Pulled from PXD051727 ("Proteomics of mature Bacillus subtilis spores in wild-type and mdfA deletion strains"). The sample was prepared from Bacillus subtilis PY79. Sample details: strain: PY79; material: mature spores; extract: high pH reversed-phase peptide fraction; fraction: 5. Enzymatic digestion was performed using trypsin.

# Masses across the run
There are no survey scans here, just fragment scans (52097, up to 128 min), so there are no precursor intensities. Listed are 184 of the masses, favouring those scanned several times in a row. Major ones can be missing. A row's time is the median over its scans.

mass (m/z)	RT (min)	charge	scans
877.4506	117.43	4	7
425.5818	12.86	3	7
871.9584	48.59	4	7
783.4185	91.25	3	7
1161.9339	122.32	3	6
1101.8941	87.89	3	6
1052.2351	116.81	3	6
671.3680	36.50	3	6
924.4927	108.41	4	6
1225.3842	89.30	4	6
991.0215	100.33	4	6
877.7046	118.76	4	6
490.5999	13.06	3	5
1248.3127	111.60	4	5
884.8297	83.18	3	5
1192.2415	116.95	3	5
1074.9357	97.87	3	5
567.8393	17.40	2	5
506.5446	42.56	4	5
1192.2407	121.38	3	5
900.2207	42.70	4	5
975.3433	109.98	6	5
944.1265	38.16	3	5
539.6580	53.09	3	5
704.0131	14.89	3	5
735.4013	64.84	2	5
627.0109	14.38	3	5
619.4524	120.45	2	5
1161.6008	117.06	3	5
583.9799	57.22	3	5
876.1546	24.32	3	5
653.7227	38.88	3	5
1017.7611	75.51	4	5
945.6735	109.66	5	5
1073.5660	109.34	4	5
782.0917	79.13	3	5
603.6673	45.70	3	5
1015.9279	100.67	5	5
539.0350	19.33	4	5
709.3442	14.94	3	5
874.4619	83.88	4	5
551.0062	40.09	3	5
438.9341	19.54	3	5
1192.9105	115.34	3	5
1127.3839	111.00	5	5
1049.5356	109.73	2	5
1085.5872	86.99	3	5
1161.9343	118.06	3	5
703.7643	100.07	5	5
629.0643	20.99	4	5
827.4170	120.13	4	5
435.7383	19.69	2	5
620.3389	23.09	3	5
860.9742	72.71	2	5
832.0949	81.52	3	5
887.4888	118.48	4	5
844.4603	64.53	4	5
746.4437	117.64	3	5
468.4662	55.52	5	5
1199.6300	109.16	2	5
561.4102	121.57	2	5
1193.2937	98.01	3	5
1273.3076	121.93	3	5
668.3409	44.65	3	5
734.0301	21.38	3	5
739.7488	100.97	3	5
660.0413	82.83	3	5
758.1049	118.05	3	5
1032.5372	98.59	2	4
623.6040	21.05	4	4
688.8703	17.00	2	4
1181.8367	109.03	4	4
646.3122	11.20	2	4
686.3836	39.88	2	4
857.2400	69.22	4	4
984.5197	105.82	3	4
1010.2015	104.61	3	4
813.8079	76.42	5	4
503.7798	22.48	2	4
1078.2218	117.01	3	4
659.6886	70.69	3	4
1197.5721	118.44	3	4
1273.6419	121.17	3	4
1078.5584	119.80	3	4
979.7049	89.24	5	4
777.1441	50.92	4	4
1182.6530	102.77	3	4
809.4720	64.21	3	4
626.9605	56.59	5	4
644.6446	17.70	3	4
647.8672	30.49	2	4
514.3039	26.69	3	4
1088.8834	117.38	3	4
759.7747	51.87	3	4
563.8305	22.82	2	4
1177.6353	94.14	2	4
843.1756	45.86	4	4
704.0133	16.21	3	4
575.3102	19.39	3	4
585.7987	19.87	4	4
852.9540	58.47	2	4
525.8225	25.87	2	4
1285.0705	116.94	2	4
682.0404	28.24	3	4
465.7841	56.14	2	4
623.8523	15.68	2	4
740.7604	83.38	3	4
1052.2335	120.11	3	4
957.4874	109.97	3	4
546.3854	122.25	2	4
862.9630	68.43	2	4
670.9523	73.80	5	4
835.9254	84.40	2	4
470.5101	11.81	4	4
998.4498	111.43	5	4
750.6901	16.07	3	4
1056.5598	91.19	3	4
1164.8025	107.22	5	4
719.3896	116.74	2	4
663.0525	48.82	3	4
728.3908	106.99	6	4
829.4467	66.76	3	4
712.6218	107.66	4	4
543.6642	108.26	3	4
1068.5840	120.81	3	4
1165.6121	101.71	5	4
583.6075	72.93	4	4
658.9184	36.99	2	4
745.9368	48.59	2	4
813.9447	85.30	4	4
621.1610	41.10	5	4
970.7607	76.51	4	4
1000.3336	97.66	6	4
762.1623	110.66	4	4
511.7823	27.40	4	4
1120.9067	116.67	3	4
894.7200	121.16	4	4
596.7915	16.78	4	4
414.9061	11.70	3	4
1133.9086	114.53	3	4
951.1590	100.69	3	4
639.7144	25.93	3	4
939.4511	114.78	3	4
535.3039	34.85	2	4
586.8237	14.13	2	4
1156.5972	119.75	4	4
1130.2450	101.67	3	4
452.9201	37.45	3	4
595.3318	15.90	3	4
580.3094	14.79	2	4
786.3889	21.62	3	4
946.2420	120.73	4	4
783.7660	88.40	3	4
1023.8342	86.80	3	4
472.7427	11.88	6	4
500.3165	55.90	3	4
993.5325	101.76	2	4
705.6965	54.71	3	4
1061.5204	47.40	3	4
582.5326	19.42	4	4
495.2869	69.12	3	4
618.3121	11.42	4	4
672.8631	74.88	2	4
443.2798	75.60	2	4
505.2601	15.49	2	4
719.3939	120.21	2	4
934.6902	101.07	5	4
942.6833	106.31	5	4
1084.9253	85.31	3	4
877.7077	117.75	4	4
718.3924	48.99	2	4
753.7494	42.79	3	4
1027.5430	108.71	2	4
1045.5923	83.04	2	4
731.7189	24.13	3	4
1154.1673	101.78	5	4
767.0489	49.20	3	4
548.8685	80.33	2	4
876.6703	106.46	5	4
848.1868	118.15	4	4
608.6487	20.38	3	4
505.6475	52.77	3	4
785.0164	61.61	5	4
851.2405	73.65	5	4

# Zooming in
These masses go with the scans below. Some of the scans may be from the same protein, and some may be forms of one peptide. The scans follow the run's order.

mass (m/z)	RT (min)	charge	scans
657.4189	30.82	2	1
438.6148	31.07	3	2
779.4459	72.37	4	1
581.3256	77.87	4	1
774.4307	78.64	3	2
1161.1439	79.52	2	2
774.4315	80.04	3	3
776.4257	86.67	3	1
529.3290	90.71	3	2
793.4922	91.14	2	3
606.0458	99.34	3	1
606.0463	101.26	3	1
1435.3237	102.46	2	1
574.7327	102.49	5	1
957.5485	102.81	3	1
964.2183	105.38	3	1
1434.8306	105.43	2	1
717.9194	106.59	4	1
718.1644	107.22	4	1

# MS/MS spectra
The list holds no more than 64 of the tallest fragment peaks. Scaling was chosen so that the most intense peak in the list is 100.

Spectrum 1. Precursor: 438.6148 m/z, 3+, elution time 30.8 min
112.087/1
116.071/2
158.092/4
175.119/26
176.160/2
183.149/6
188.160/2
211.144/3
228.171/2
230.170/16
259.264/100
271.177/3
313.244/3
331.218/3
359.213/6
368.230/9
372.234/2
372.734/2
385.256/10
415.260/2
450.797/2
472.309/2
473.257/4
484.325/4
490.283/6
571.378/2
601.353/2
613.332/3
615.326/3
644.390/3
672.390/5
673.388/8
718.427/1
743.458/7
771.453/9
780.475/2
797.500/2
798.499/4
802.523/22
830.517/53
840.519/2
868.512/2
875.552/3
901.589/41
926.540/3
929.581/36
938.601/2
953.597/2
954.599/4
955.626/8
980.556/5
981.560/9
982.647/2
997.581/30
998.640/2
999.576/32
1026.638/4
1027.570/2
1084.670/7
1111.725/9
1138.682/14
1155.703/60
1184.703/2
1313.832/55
First choice: (tmt)-ENK(tmt)VPLR (firm, 99%)
From: Uncharacterized FAD-linked oxidoreductase YvdP (yvdP, O06997)
Annotation: 1313.832 = precursor, 830.517 = b3, 901.589 = a4, 929.581 = b4, 175.119 = y1, 802.523 = a3, 230.170 = intact tag, 385.256 = y3, 368.230 = y3-NH3, 955.626 = y6, 359.213 = b1, 473.257 = b2, 1026.638 = b5, 484.325 = y4, 158.092 = y1-NH3, 271.177 = y2-NH3, 331.218 = a1, 571.378 = NK(tmt)V internal, 998.640 = a5, 938.601 = y6-NH3, 112.087 = immonium R-NH3

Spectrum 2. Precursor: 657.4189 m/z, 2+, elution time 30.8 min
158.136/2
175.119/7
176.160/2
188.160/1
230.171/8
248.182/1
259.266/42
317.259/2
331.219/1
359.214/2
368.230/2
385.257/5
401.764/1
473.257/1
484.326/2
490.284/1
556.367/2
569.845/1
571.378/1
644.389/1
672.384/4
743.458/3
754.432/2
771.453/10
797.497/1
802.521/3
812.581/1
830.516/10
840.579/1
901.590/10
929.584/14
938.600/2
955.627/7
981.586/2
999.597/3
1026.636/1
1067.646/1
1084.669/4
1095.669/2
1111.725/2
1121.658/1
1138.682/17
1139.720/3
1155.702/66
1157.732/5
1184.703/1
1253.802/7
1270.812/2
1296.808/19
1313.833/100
Same neutral mass as scan 1, in a different charge state and at about the same time. Shared peaks include that scan's b2, b3, b4, b5, y1, y3, y4 and y6.
First choice: (tmt)-ENK(tmt)VPLR (firm, 99%)
From: Uncharacterized FAD-linked oxidoreductase YvdP (yvdP, O06997)
Annotation: 1313.833 = precursor, 929.584 = b4, 830.516 = b3, 901.590 = a4, 230.171 = intact tag, 955.627 = y6, 175.119 = y1, 385.257 = y3, 802.521 = a3, 1139.720 = b6, 359.214 = b1, 368.230 = y3-NH3, 1111.725 = a6, 938.600 = y6-NH3, 484.326 = y4, 331.219 = a1, 473.257 = b2, 1026.636 = b5

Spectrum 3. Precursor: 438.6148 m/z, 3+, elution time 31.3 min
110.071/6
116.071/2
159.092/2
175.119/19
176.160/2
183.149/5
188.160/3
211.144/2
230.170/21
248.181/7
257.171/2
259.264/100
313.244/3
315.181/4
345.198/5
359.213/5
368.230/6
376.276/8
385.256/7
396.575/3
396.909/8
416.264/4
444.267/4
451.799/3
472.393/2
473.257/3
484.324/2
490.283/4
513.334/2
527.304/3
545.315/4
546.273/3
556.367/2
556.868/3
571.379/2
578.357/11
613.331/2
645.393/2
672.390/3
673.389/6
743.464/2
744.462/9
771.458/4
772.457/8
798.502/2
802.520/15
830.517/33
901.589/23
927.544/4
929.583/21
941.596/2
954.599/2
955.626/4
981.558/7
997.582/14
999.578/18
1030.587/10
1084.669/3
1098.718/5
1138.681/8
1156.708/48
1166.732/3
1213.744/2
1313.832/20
Same precursor as scan 1. Recurring here: that scan's b1, b2, b3, b4, y1, y3, y4 and y6.
First choice: (tmt)-ENK(tmt)VPLR (good, 95%)
From: Uncharacterized FAD-linked oxidoreductase YvdP (yvdP, O06997)
Annotation: 830.517 = b3, 901.589 = a4, 929.583 = b4, 230.170 = intact tag, 1313.832 = precursor, 175.119 = y1, 802.520 = a3, 385.256 = y3, 368.230 = y3-NH3, 359.213 = b1, 955.626 = y6, 473.257 = b2, 571.379 = NK(tmt)V internal, 484.324 = y4

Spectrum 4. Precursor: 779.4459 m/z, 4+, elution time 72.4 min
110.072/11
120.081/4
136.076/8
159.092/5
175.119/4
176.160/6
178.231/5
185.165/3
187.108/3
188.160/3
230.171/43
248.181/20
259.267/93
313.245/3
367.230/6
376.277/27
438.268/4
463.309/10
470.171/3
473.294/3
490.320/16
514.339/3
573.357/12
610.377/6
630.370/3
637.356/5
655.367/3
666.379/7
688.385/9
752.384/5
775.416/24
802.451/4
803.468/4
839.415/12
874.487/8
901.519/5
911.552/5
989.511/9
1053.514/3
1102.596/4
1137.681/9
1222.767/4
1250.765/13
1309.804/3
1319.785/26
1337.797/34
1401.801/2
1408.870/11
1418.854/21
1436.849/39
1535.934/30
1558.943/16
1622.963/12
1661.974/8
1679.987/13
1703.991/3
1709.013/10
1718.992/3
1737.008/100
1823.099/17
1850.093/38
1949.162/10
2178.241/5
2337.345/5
First choice: (tmt)-HALDK(tmt)NLSVVSGGIVIDVSDM(ox)NK(tmt) (good, 90%)
From: Uncharacterized FAD-linked oxidoreductase YvdP (yvdP, O06997)
Annotation: 1737.008 = b13, 230.171 = intact tag, 1850.093 = b14, 1337.797 = b8, 1535.934 = b10, 376.277 = y1, 1319.785 = b8-H2O, 775.416 = y5-CH4SO, 1418.854 = b9-H2O, 490.320 = y2, 1679.987 = b12, 1250.765 = b7, 1622.963 = b11, 839.415 = y5, 573.357 = y3-CH4SO, 110.072 = immonium H, 1949.162 = b15, 1709.013 = a13, 688.385 = y4-CH4SO, 989.511 = y7-CH4SO, 1137.681 = b6, 874.487 = y6-CH4SO, 1661.974 = b12-H2O, 666.379 = b4, 367.230 = b1, 752.384 = y4, 637.356 = y3, 803.468 = b11-NH3^2+, 1102.596 = y8-CH4SO, 1222.767 = a7, 438.268 = b2, 187.108 = SV internal, 1718.992 = b13-H2O, 1053.514 = y7, 1309.804 = a8, 473.294 = y2-NH3

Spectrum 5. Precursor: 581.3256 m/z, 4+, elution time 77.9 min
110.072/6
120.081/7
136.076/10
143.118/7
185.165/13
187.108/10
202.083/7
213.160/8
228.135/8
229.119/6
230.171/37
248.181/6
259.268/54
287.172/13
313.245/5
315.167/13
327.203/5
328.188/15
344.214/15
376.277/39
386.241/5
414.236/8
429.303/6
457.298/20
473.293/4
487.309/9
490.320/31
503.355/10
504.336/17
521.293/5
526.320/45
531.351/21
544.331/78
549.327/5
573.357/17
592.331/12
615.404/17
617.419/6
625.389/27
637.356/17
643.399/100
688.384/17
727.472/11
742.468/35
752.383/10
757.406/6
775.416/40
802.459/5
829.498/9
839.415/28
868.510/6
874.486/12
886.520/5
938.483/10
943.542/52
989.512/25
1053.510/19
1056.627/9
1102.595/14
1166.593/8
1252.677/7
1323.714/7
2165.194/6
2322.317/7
First choice: (tmt)-NLSVVSGGIVIDVSDM(ox)NK(tmt) as its M+1 isotope (firm, 99%)
From: Uncharacterized FAD-linked oxidoreductase YvdP (yvdP, O06997)
Annotation: 643.399 = b4, 544.331 = b3, 943.542 = b8, 526.320 = b3-H2O, 775.416 = y5-CH4SO, 376.277 = y1, 230.171 = intact tag, 742.468 = b5, 490.320 = y2, 839.415 = y5, 625.389 = b4-H2O, 989.512 = y7-CH4SO, 457.298 = b2, 1053.510 = y7, 637.356 = y3, 615.404 = a4, 573.357 = y3-CH4SO, 688.384 = y4-CH4SO, 328.188 = VID internal, 344.214 = b1, 1102.595 = y8-CH4SO, 315.167 = SGGI internal, 185.165 = IV-CO internal, 874.486 = y6-CH4SO, 187.108 = SV internal, 752.383 = y4, 938.483 = y6, 829.498 = b6, 1056.627 = b9, 228.135 = GGI internal, 213.160 = IV internal, 1166.593 = y8, 202.083 = SGG internal, 229.119 = ID internal, 429.303 = a2, 868.510 = b7-H2O, 886.520 = b7, 327.203 = GGIV internal, 473.293 = y2-NH3

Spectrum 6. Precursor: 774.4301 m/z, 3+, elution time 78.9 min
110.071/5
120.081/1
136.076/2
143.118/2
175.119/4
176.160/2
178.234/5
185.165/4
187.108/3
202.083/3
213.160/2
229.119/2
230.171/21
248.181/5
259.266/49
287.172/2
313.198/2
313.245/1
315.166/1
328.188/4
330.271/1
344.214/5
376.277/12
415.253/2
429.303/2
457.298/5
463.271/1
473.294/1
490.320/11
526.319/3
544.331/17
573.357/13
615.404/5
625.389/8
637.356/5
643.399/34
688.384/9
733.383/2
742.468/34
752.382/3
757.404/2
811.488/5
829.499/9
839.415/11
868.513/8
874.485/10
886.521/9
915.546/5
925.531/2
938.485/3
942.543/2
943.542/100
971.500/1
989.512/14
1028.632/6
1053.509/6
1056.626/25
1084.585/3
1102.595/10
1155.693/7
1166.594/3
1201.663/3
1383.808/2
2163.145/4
Against scan 4, the neutral mass is about 793.49 Da lighter. Shared peaks include that scan's y1, y2, y3, y4, y5 and y7. Moved by the same mass: that scan's b12 to 886.521 (b7 here), b13 to 943.542 (b8 here), b14 to 1056.626 (b9 here), b15 to 1155.693 (b10 here).
First choice: (tmt)-NLSVVSGGIVIDVSDM(ox)NK(tmt) (firm, 99%)
From: Uncharacterized FAD-linked oxidoreductase YvdP (yvdP, O06997)
Annotation: 943.542 = b8, 643.399 = b4, 742.468 = b5, 1056.626 = b9, 230.171 = intact tag, 544.331 = b3, 989.512 = y7-CH4SO, 573.357 = y3-CH4SO, 376.277 = y1, 839.415 = y5, 490.320 = y2, 1102.595 = y8-CH4SO, 874.485 = y6-CH4SO, 829.499 = b6, 886.521 = b7, 688.384 = y4-CH4SO, 868.513 = b7-H2O, 625.389 = b4-H2O, 1155.693 = b10, 1028.632 = a9, 1053.509 = y7, 915.546 = a8, 811.488 = b6-H2O, 637.356 = y3, 457.298 = b2, 615.404 = a4, 344.214 = b1, 185.165 = IV-CO internal, 328.188 = VID internal, 187.108 = SV internal, 1166.594 = y8, 752.382 = y4, 526.319 = b3-H2O, 202.083 = SGG internal, 1201.663 = y9-CH4SO, 938.485 = y6, 213.160 = IV internal, 1383.808 = b12, 229.119 = ID internal, 429.303 = a2, 925.531 = b8-H2O, 473.294 = y2-NH3, 315.166 = SGGI internal

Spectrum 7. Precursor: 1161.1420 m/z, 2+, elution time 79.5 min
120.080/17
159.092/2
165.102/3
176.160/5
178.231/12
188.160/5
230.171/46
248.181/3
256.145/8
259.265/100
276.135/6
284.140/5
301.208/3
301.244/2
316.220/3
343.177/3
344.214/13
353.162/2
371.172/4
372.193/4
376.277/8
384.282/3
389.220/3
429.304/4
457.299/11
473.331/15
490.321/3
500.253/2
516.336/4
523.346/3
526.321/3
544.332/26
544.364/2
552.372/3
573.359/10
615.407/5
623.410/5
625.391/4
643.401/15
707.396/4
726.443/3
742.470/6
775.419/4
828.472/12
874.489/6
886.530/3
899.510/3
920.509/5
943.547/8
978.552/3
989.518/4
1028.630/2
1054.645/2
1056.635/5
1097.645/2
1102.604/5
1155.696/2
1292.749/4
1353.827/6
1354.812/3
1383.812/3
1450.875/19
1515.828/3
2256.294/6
Same neutral mass as scan 6, in a different charge state. Recurring here: that scan's b5, b7, b8, b9, b10, b12, y1 and y2.
First choice: (tmt)-NLSVVSGGIVIDVSDM(ox)NK(tmt) (firm, 99%)
From: Uncharacterized FAD-linked oxidoreductase YvdP (yvdP, O06997)
Annotation: 230.171 = intact tag, 544.332 = b3, 643.401 = b4, 344.214 = b1, 457.299 = b2, 573.359 = y3-CH4SO, 376.277 = y1, 943.547 = b8, 874.489 = y6-CH4SO, 742.470 = b5, 1056.635 = b9, 615.407 = a4, 1102.604 = y8-CH4SO, 989.518 = y7-CH4SO, 516.336 = a3, 625.391 = b4-H2O, 429.304 = a2, 775.419 = y5-CH4SO, 490.321 = y2, 1383.812 = b12, 316.220 = a1, 886.530 = b7, 526.321 = b3-H2O, 1515.828 = y13-CH4SO, 1155.696 = b10, 1028.630 = a9

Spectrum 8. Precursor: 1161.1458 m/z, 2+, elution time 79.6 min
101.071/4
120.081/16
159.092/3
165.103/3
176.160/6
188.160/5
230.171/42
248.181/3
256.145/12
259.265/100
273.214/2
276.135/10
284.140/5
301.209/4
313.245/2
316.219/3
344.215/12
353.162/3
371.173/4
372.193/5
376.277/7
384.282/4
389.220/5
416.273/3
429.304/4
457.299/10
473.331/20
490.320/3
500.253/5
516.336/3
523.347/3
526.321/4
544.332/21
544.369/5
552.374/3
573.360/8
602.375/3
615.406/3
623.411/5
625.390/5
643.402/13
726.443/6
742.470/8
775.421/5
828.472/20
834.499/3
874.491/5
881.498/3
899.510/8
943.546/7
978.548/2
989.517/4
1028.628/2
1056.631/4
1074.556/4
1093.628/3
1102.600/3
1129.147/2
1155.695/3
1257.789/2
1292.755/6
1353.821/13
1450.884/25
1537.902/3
Same precursor as scan 7 and at about the same time. The peaks in common include that scan's b3, b4, b5, b8, b9, b10, y1 and y2.
First choice: (tmt)-NLSVVSGGIVIDVSDM(ox)NK(tmt) (firm, 99%)
From: Uncharacterized FAD-linked oxidoreductase YvdP (yvdP, O06997)
Annotation: 230.171 = intact tag, 544.332 = b3, 643.402 = b4, 344.215 = b1, 457.299 = b2, 573.360 = y3-CH4SO, 742.470 = b5, 943.546 = b8, 376.277 = y1, 775.421 = y5-CH4SO, 874.491 = y6-CH4SO, 625.390 = b4-H2O, 526.321 = b3-H2O, 429.304 = a2, 989.517 = y7-CH4SO, 1056.631 = b9, 615.406 = a4, 490.320 = y2, 316.219 = a1, 1155.695 = b10, 1102.600 = y8-CH4SO, 516.336 = a3, 1028.628 = a9, 1129.147 = precursor-CH4SO^2+

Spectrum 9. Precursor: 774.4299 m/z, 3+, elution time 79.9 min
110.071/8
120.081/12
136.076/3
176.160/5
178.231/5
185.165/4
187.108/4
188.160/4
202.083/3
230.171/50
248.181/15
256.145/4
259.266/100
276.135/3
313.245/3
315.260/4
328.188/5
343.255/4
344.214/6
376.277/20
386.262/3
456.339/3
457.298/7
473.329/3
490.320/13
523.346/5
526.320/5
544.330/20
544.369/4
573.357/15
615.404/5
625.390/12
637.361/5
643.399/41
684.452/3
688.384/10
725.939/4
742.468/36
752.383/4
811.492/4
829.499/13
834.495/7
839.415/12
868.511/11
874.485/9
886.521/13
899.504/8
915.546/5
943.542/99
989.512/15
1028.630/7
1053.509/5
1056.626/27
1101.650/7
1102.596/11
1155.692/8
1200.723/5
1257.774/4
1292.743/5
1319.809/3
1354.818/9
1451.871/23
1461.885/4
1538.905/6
The same precursor as scan 6. The peaks in common include that scan's b9, b10, y1, y2, y3, y4, y5 and y7.
First choice: (tmt)-NLSVVSGGIVIDVSDM(ox)NK(tmt) (firm, 99%)
From: Uncharacterized FAD-linked oxidoreductase YvdP (yvdP, O06997)
Annotation: 943.542 = b8, 230.171 = intact tag, 643.399 = b4, 742.468 = b5, 1056.626 = b9, 544.330 = b3, 376.277 = y1, 989.512 = y7-CH4SO, 573.357 = y3-CH4SO, 886.521 = b7, 829.499 = b6, 490.320 = y2, 839.415 = y5, 625.390 = b4-H2O, 1102.596 = y8-CH4SO, 868.511 = b7-H2O, 688.384 = y4-CH4SO, 874.485 = y6-CH4SO, 1155.692 = b10, 457.298 = b2, 1028.630 = a9, 344.214 = b1, 328.188 = VID internal, 915.546 = a8, 1053.509 = y7, 637.361 = y3, 615.404 = a4, 526.320 = b3-H2O, 811.492 = b6-H2O, 752.383 = y4, 187.108 = SV internal, 202.083 = SGG internal

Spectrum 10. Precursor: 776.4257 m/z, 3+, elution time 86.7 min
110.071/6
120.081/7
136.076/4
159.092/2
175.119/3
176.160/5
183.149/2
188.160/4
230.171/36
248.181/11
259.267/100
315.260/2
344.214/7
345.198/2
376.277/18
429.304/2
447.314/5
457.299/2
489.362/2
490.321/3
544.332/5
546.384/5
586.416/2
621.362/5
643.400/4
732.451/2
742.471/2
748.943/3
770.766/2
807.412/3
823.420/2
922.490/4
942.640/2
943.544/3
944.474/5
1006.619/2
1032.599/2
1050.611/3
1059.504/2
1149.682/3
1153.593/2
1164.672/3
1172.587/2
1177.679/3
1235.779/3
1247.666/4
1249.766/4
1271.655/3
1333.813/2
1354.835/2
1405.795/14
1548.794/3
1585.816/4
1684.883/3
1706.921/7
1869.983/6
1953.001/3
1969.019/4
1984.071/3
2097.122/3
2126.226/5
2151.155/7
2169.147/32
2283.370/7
Compared with scan 8, this peptide measures about 5.98 Da heavier. Recurring here: that scan's b1, b2, b3, b4, b5, b8, y1 and y2.
First choice: (tmt)-NLSVVSGGIVIDVSDMNK(tmt) plus a sodium ion in place of a proton (+21.982 Da), site not determined (good, 90%)
From: Uncharacterized FAD-linked oxidoreductase YvdP (yvdP, O06997)
Annotation: 230.171 = intact tag, 376.277 = y1, 1405.795 = b12, 1706.921 = b15, 344.214 = b1, 621.362 = y3, 544.332 = b3, 643.400 = b4, 922.490 = y6, 1585.816 = y13, 1684.883 = y14, 1984.071 = y17, 943.544 = b8, 1271.655 = y9, 490.321 = y2, 457.299 = b2, 1172.587 = y8, 823.420 = y5, 742.471 = b5, 1059.504 = y7, 429.304 = a2

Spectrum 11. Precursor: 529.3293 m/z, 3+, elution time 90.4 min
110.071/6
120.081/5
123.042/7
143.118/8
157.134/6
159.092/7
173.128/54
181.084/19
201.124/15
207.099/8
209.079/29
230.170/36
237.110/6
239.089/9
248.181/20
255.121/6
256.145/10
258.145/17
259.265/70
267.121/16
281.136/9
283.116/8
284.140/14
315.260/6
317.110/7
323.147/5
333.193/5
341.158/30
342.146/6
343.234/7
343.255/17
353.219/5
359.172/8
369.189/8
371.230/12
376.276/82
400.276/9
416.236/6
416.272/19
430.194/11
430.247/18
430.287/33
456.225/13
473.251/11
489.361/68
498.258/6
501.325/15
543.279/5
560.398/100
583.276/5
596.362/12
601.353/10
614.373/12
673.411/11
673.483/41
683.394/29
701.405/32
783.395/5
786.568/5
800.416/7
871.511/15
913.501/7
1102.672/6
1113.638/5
First choice: SIGLISDNLLALK(tmt) (firm, 99%)
From: Uncharacterized FAD-linked oxidoreductase YvdP (yvdP, O06997)
Annotation: 560.398 = y3, 376.276 = y1, 489.361 = y2, 173.128 = a2, 673.483 = y4, 230.170 = intact tag, 258.145 = b3, 201.124 = b2, 371.230 = b4, 430.194 = ISDN internal, 317.110 = SDN internal, 800.416 = b8, 343.234 = a4, 913.501 = b9, 1102.672 = y8, 353.219 = b4-H2O, 783.395 = b8-NH3, 786.568 = y5

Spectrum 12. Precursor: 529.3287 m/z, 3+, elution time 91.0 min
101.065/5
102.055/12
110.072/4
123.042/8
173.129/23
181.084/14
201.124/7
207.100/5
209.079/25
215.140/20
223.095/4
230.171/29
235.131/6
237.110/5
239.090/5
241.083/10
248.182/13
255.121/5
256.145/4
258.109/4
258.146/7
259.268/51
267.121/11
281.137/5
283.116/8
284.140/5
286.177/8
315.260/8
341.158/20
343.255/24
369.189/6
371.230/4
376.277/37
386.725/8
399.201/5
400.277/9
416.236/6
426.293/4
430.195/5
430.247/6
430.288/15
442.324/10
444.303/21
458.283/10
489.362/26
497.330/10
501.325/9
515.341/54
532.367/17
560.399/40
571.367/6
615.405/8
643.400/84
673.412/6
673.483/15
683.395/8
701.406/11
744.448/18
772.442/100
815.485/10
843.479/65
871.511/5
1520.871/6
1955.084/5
The same precursor as scan 11. The peaks in common include scan 11's b2, b3, b4, y1, y2, y3 and y4.
First choice: SIGLISDNLLALK(tmt) (firm, 99%)
From: Uncharacterized FAD-linked oxidoreductase YvdP (yvdP, O06997)
Annotation: 560.399 = y3, 376.277 = y1, 230.171 = intact tag, 489.362 = y2, 173.129 = a2, 673.483 = y4, 201.124 = b2, 258.146 = b3, 371.230 = b4

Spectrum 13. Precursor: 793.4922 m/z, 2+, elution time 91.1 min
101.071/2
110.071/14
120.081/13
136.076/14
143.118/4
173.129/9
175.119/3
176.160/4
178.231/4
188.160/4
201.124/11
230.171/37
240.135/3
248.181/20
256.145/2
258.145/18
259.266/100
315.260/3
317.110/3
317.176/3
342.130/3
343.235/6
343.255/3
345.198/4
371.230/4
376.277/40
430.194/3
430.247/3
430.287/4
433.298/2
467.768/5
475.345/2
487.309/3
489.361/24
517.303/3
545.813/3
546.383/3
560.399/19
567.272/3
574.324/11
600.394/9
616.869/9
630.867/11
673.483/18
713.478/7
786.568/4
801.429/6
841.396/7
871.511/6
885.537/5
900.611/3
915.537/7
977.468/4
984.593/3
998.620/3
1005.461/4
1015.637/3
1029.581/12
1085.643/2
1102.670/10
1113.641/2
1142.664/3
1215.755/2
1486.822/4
Same neutral mass as scan 11, in a different charge state. The peaks in common include scan 11's b3, b4, y1, y2, y3, y4, y5 and y8.
First choice: SIGLISDNLLALK(tmt) (firm, 99%)
From: Uncharacterized FAD-linked oxidoreductase YvdP (yvdP, O06997)
Annotation: 376.277 = y1, 230.171 = intact tag, 489.361 = y2, 560.399 = y3, 673.483 = y4, 258.145 = b3, 201.124 = b2, 1102.670 = y8, 173.129 = a2, 343.235 = a4, 371.230 = b4, 786.568 = y5, 430.194 = ISDN internal, 900.611 = y6, 317.110 = SDN internal, 240.135 = b3-H2O, 998.620 = y7-NH3, 1015.637 = y7, 1085.643 = y8-NH3, 1215.755 = y9

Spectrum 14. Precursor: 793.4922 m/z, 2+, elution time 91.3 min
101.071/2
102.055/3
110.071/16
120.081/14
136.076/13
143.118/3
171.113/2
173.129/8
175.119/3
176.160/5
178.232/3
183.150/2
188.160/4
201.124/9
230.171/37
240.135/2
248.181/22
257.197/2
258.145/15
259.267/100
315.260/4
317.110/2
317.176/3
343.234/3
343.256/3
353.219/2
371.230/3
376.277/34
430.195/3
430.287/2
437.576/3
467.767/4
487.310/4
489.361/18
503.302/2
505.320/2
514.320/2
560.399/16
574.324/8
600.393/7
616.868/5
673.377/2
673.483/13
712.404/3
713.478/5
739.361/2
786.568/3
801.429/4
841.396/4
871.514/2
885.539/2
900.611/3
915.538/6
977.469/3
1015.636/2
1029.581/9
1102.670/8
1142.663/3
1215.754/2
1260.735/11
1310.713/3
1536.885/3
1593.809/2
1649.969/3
The same precursor as scan 13 and at about the same time. Shared peaks include scan 13's y2, y3, y4, y5, y6, y7, y8 and y9.
First choice: SIGLISDNLLALK(tmt) (firm, 99%)
From: Uncharacterized FAD-linked oxidoreductase YvdP (yvdP, O06997)
Annotation: 230.171 = intact tag, 376.277 = y1, 489.361 = y2, 560.399 = y3, 258.145 = b3, 673.483 = y4, 201.124 = b2, 173.129 = a2, 1102.670 = y8, 343.234 = a4, 371.230 = b4, 430.195 = ISDN internal, 786.568 = y5, 900.611 = y6, 317.110 = SDN internal, 240.135 = b3-H2O, 1215.754 = y9, 353.219 = b4-H2O, 1015.636 = y7

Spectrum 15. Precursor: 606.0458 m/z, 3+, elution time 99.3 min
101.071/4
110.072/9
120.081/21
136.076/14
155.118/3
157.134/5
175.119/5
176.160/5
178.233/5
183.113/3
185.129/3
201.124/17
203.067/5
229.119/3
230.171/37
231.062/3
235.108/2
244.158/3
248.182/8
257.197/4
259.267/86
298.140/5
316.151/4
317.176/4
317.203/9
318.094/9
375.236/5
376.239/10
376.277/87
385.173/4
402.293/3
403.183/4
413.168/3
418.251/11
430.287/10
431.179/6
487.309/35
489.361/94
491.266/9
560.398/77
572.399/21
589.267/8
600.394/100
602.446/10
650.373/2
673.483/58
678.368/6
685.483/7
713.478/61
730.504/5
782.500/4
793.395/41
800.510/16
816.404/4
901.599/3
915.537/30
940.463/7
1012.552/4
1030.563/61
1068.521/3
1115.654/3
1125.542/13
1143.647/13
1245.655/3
Compared with scan 13, the neutral mass is about 230.15 Da heavier. The peaks in common include that scan's y1, y2, y3 and y4.
First choice: (tmt)-SIGLISDN(deam)LLALK(tmt) (firm, 99%)
From: Uncharacterized FAD-linked oxidoreductase YvdP (yvdP, O06997)
Annotation: 600.394 = b4, 489.361 = y2, 376.277 = y1, 560.398 = y3, 1030.563 = b8, 713.478 = b5, 673.483 = y4, 230.171 = intact tag, 487.309 = b3, 915.537 = b7, 572.399 = a4, 201.124 = IS internal, 800.510 = b6, 1143.647 = b9, 430.287 = b2, 318.094 = SDN(deam) internal, 317.203 = b1, 685.483 = a5, 431.179 = ISDN(deam) internal, 203.067 = SD internal, 157.134 = LA-CO internal, 298.140 = ISD-H2O internal, 1012.552 = b8-H2O, 316.151 = ISD internal, 782.500 = b6-H2O, 231.062 = DN(deam) internal, 901.599 = y6, 183.113 = IS-H2O internal, 185.129 = LA internal, 229.119 = N(deam)L internal, 1115.654 = a9, 402.293 = a2

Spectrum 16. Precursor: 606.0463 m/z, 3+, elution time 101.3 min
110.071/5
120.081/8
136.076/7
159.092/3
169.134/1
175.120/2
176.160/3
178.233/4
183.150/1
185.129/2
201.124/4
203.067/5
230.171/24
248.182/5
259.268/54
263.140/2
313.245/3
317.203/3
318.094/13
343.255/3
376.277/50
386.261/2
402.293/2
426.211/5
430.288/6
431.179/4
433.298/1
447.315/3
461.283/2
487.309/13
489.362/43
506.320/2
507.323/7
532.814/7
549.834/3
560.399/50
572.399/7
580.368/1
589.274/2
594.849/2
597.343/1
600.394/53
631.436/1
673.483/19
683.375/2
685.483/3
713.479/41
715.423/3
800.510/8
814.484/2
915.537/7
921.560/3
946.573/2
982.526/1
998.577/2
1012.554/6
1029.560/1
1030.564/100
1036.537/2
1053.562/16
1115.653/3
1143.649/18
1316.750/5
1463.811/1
The same precursor as scan 15, but 2 min later. Shared peaks include scan 15's b6, b7, b8, b9, y1, y2, y3 and y4.
First choice: (tmt)-SIGLISDN(deam)LLALK(tmt) (firm, 99%)
From: Uncharacterized FAD-linked oxidoreductase YvdP (yvdP, O06997)
Annotation: 1030.564 = b8, 600.394 = b4, 560.399 = y3, 376.277 = y1, 489.362 = y2, 713.479 = b5, 230.171 = intact tag, 673.483 = y4, 1143.649 = b9, 487.309 = b3, 318.094 = SDN(deam) internal, 800.510 = b6, 572.399 = a4, 915.537 = b7, 1012.554 = b8-H2O, 430.288 = b2, 203.067 = SD internal, 431.179 = ISDN(deam) internal, 201.124 = IS internal, 1115.653 = a9, 317.203 = b1, 685.483 = a5, 185.129 = LA internal, 402.293 = a2

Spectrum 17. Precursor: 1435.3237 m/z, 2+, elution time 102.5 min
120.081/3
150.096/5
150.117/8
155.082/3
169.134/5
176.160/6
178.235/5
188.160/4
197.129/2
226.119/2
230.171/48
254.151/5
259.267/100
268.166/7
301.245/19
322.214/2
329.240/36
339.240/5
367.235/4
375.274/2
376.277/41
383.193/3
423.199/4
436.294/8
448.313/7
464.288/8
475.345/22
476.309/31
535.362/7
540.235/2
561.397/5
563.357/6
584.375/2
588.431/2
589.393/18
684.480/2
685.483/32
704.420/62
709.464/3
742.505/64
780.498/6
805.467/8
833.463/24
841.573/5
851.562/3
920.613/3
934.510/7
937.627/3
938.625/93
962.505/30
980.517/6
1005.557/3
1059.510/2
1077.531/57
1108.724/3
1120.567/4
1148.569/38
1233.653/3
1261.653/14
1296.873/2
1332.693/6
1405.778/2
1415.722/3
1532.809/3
First choice: (tmt)-VFLDEEN(deam)AIATVQTGIPVGPLVK(tmt) (firm, 99%)
From: Uncharacterized FAD-linked oxidoreductase YvdP (yvdP, O06997)
Annotation: 938.625 = y7, 742.505 = y5, 704.420 = b4, 1077.531 = b7, 230.171 = intact tag, 376.277 = y1, 1148.569 = b8, 329.240 = b1, 685.483 = y4, 476.309 = b2, 962.505 = b6, 833.463 = b5, 475.345 = y2, 301.245 = a1, 589.393 = b3, 1261.653 = b9, 464.288 = PVGPL internal, 805.467 = a5, 934.510 = a6, 268.166 = GIP internal, 448.313 = a2, 563.357 = PVGPLV internal, 1332.693 = b10, 254.151 = PVG internal, 169.134 = PV-CO internal, 841.573 = y6, 561.397 = a3, 367.235 = GIPV internal, 1415.722 = b11-H2O, 120.081 = immonium F, 155.082 = GP internal, 1532.809 = b12, 1108.724 = y9, 1233.653 = a9, 197.129 = PV internal, 588.431 = y3

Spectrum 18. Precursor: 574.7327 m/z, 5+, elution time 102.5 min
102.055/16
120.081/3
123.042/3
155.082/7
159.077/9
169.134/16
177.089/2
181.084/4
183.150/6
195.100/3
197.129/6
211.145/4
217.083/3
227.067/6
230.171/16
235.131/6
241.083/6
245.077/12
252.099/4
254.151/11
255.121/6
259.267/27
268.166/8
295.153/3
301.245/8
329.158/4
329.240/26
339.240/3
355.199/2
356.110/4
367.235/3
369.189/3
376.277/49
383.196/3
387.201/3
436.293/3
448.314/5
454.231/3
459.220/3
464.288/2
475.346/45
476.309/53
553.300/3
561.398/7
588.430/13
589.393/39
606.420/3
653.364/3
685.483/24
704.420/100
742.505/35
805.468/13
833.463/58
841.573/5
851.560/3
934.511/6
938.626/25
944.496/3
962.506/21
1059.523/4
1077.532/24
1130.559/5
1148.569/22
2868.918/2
Same neutral mass as scan 17, at another charge and at about the same time. Shared peaks include that scan's b8, y1, y2, y3, y4, y5, y6 and y7.
First choice: (tmt)-VFLDEEN(deam)AIATVQTGIPVGPLVK(tmt) (firm, 99%)
From: Uncharacterized FAD-linked oxidoreductase YvdP (yvdP, O06997)
Annotation: 704.420 = b4, 833.463 = b5, 476.309 = b2, 376.277 = y1, 475.346 = y2, 589.393 = b3, 742.505 = y5, 329.240 = b1, 938.626 = y7, 1077.532 = b7, 685.483 = y4, 1148.569 = b8, 962.506 = b6, 102.055 = immonium E, 169.134 = PV-CO internal, 230.171 = intact tag, 805.468 = a5, 588.430 = y3, 245.077 = DE internal, 254.151 = PVG internal, 159.077 = TG internal, 301.245 = a1, 268.166 = GIP internal, 561.398 = a3, 155.082 = GP internal, 934.511 = a6, 183.150 = IP-CO internal, 227.067 = DE-H2O internal, 197.129 = PV internal, 841.573 = y6, 1130.559 = b8-H2O, 448.314 = a2, 211.145 = IP internal, 1059.523 = b7-H2O, 120.081 = immonium F, 217.083 = DE-CO internal, 944.496 = b6-H2O, 367.235 = GIPV internal, 464.288 = PVGPL internal

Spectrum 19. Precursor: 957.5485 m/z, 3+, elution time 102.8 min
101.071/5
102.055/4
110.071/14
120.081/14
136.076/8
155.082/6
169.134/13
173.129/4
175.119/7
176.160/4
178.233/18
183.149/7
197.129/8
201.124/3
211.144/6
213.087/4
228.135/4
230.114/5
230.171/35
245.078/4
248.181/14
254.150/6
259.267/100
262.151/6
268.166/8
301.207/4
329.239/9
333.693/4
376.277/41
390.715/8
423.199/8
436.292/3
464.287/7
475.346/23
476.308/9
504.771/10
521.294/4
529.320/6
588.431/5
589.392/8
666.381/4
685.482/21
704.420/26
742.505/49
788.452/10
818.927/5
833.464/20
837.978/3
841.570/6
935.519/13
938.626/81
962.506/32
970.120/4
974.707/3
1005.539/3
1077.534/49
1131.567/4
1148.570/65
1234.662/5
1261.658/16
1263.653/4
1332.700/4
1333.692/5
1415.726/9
First choice: (tmt)-VFLDEEN(deam)AIATVQTGIPVGPLVK(tmt) as its M+1 isotope (good, 85%)
From: Uncharacterized FAD-linked oxidoreductase YvdP (yvdP, O06997)
Annotation: 938.626 = y7, 1148.570 = b8, 1077.534 = b7, 742.505 = y5, 376.277 = y1, 230.171 = intact tag, 962.506 = b6, 704.420 = b4, 475.346 = y2, 685.482 = y4, 833.464 = b5, 1261.658 = b9, 120.081 = immonium F, 169.134 = PV-CO internal, 1415.726 = b11-H2O, 476.308 = b2, 329.239 = b1, 589.392 = b3, 268.166 = GIP internal, 197.129 = PV internal, 183.149 = IP-CO internal, 464.287 = PVGPL internal, 211.144 = IP internal, 155.082 = GP internal, 254.150 = PVG internal, 841.570 = y6, 230.114 = QT internal, 101.071 = immonium Q, 588.431 = y3, 173.129 = TV-CO internal, 228.135 = VQ internal, 245.078 = DE internal, 1332.700 = b10, 102.055 = immonium E, 201.124 = TV internal

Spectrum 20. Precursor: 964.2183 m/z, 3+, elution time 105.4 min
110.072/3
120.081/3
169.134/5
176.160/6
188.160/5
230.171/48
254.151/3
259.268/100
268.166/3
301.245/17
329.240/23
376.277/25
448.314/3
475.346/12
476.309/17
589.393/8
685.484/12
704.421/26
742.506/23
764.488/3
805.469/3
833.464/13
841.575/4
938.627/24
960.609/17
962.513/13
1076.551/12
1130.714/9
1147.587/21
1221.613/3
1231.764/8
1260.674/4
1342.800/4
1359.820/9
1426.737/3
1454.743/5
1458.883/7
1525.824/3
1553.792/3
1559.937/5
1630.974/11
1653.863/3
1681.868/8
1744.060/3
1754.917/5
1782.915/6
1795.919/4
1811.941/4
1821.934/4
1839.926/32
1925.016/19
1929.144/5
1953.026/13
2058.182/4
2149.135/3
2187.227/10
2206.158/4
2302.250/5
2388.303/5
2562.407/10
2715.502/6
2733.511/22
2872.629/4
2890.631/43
First choice: unassigned

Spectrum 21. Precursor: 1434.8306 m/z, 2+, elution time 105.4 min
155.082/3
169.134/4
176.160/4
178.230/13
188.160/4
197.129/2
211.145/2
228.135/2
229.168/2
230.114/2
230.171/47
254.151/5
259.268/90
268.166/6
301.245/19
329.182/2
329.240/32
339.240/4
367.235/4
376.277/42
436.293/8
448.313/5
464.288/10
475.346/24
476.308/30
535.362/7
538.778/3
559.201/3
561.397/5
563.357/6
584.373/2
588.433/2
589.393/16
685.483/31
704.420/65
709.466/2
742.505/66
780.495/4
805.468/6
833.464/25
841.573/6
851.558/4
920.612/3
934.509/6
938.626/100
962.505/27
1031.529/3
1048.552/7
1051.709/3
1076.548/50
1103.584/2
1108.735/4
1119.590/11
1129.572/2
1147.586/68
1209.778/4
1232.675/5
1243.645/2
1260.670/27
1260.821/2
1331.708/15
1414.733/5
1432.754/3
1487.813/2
Compared with scan 18, the neutral mass is about 0.98 Da lighter. Recurring here: that scan's b6, y1, y2, y3, y4, y5, y6 and y7. Shifted by that mass: that scan's b7 to 1076.548, b8 to 1147.586.
First choice: (tmt)-VFLDEENAIATVQTGIPVGPLVK(tmt) (firm, 99%)
From: Uncharacterized FAD-linked oxidoreductase YvdP (yvdP, O06997)
Annotation: 938.626 = y7, 1147.586 = b8, 742.505 = y5, 704.420 = b4, 1076.548 = b7, 230.171 = intact tag, 376.277 = y1, 329.240 = b1, 685.483 = y4, 476.308 = b2, 962.505 = b6, 1260.670 = b9, 833.464 = b5, 475.346 = y2, 301.245 = a1, 589.393 = b3, 1331.708 = b10, 1119.590 = a8, 464.288 = PVGPL internal, 1048.552 = a7, 934.509 = a6, 563.357 = PVGPLV internal, 268.166 = GIP internal, 805.468 = a5, 841.573 = y6, 254.151 = PVG internal, 561.397 = a3, 448.313 = a2, 1232.675 = a9, 1414.733 = b11-H2O, 367.235 = GIPV internal, 169.134 = PV-CO internal, 1108.735 = y9, 1209.778 = y10, 1432.754 = b11, 1051.709 = y8, 155.082 = GP internal, 197.129 = PV internal, 230.114 = QT internal, 211.145 = IP internal, 1129.572 = b8-H2O, 1243.645 = b9-NH3, 588.433 = y3, 329.182 = TVQ internal, 228.135 = VQ internal

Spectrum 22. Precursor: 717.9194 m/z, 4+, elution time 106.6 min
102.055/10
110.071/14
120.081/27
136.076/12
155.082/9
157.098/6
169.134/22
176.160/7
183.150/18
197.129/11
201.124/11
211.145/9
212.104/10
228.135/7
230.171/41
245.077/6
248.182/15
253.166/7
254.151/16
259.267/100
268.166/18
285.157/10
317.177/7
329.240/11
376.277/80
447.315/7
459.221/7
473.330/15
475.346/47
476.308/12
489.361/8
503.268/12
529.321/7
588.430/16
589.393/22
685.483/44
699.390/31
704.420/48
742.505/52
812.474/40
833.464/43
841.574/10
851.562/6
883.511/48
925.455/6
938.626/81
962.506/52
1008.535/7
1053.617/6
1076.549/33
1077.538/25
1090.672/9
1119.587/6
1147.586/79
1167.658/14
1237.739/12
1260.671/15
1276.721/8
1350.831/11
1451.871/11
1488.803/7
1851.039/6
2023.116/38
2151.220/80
Same neutral mass as scan 21, in a different charge state. Recurring here: scan 21's b9, y1, y2, y3, y4, y5, y6 and y7.
First choice: (tmt)-VFLDEENAIATVQTGIPVGPLVK(tmt) (firm, 99%)
From: Uncharacterized FAD-linked oxidoreductase YvdP (yvdP, O06997)
Annotation: 938.626 = y7, 376.277 = y1, 1147.586 = b8, 742.505 = y5, 962.506 = b6, 704.420 = b4, 475.346 = y2, 685.483 = y4, 833.464 = b5, 230.171 = intact tag, 1076.549 = b7, 120.081 = immonium F, 169.134 = PV-CO internal, 589.393 = b3, 268.166 = GIP internal, 183.150 = IP-CO internal, 588.430 = y3, 254.151 = PVG internal, 1260.671 = b9, 476.308 = b2, 197.129 = PV internal, 329.240 = b1, 201.124 = TV internal, 102.055 = immonium E, 841.574 = y6, 155.082 = GP internal, 211.145 = IP internal, 228.135 = VQ internal, 1119.587 = a8, 157.098 = VG internal, 245.077 = DE internal

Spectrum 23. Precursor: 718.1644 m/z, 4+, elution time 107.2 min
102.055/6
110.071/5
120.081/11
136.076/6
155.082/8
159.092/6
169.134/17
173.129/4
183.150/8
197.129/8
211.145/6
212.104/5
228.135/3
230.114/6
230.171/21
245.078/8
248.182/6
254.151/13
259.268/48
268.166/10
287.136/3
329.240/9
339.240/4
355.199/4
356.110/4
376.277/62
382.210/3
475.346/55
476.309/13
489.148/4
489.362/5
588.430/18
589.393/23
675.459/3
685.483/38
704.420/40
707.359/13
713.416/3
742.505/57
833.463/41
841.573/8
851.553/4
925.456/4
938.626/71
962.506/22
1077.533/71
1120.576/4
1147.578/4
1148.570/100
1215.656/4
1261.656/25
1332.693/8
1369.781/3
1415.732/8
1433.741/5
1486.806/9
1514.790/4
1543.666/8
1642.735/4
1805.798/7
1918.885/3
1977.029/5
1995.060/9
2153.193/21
The same neutral mass as scan 18, at another charge, but 5 min later. Recurring here: that scan's b8, y1, y2, y3, y4, y5, y6 and y7.
First choice: (tmt)-VFLDEEN(deam)AIATVQTGIPVGPLVK(tmt) (firm, 99%)
From: Uncharacterized FAD-linked oxidoreductase YvdP (yvdP, O06997)
Annotation: 1148.570 = b8, 938.626 = y7, 1077.533 = b7, 376.277 = y1, 742.505 = y5, 475.346 = y2, 833.463 = b5, 704.420 = b4, 685.483 = y4, 1261.656 = b9, 589.393 = b3, 962.506 = b6, 230.171 = intact tag, 588.430 = y3, 169.134 = PV-CO internal, 254.151 = PVG internal, 476.309 = b2, 120.081 = immonium F, 268.166 = GIP internal, 329.240 = b1, 1332.693 = b10, 155.082 = GP internal, 1415.732 = b11-H2O, 245.078 = DE internal, 197.129 = PV internal, 841.573 = y6, 183.150 = IP-CO internal, 102.055 = immonium E, 211.145 = IP internal, 230.114 = QT internal, 212.104 = QT-H2O internal, 1433.741 = b11, 489.148 = DEEN(deam) internal, 1514.790 = b12-H2O, 1120.576 = a8, 228.135 = VQ internal, 287.136 = QTG internal

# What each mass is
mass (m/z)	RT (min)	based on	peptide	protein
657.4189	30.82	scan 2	(tmt)-ENK(tmt)VPLR	yvdP
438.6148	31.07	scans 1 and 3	(tmt)-ENK(tmt)VPLR	yvdP
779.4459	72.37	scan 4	(tmt)-HALDK(tmt)NLSVVSGGIVIDVSDM(ox)NK(tmt)	yvdP
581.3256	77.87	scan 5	(tmt)-NLSVVSGGIVIDVSDM(ox)NK(tmt) as its M+1 isotope	yvdP
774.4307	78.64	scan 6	(tmt)-NLSVVSGGIVIDVSDM(ox)NK(tmt)	yvdP
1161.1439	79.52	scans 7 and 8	(tmt)-NLSVVSGGIVIDVSDM(ox)NK(tmt)	yvdP
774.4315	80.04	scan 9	(tmt)-NLSVVSGGIVIDVSDM(ox)NK(tmt)	yvdP
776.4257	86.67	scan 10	(tmt)-NLSVVSGGIVIDVSDMNK(tmt) plus a sodium ion in place of a proton (+21.982 Da), site not determined	yvdP
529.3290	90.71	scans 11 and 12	SIGLISDNLLALK(tmt)	yvdP
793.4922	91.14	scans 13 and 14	SIGLISDNLLALK(tmt)	yvdP
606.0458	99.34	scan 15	(tmt)-SIGLISDN(deam)LLALK(tmt)	yvdP
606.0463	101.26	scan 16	(tmt)-SIGLISDN(deam)LLALK(tmt)	yvdP
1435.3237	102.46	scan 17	(tmt)-VFLDEEN(deam)AIATVQTGIPVGPLVK(tmt)	yvdP
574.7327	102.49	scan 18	(tmt)-VFLDEEN(deam)AIATVQTGIPVGPLVK(tmt)	yvdP
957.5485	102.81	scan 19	(tmt)-VFLDEEN(deam)AIATVQTGIPVGPLVK(tmt) as its M+1 isotope	yvdP
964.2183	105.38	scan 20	not assigned	-
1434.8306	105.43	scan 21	(tmt)-VFLDEENAIATVQTGIPVGPLVK(tmt)	yvdP
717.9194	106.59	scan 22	(tmt)-VFLDEENAIATVQTGIPVGPLVK(tmt)	yvdP
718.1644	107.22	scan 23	(tmt)-VFLDEEN(deam)AIATVQTGIPVGPLVK(tmt)	yvdP

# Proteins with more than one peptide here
- Scans 1, 2, 3, 4, 5, 6, 7, 8, 9, 10, 11, 12, 13, 14, 15, 16, 17, 18, 19, 21, 22 and 23: 5 peptides of Uncharacterized FAD-linked oxidoreductase YvdP (yvdP, O06997). These scans cover residues 54-60, 66-111 and 145-157 of its 447 residues.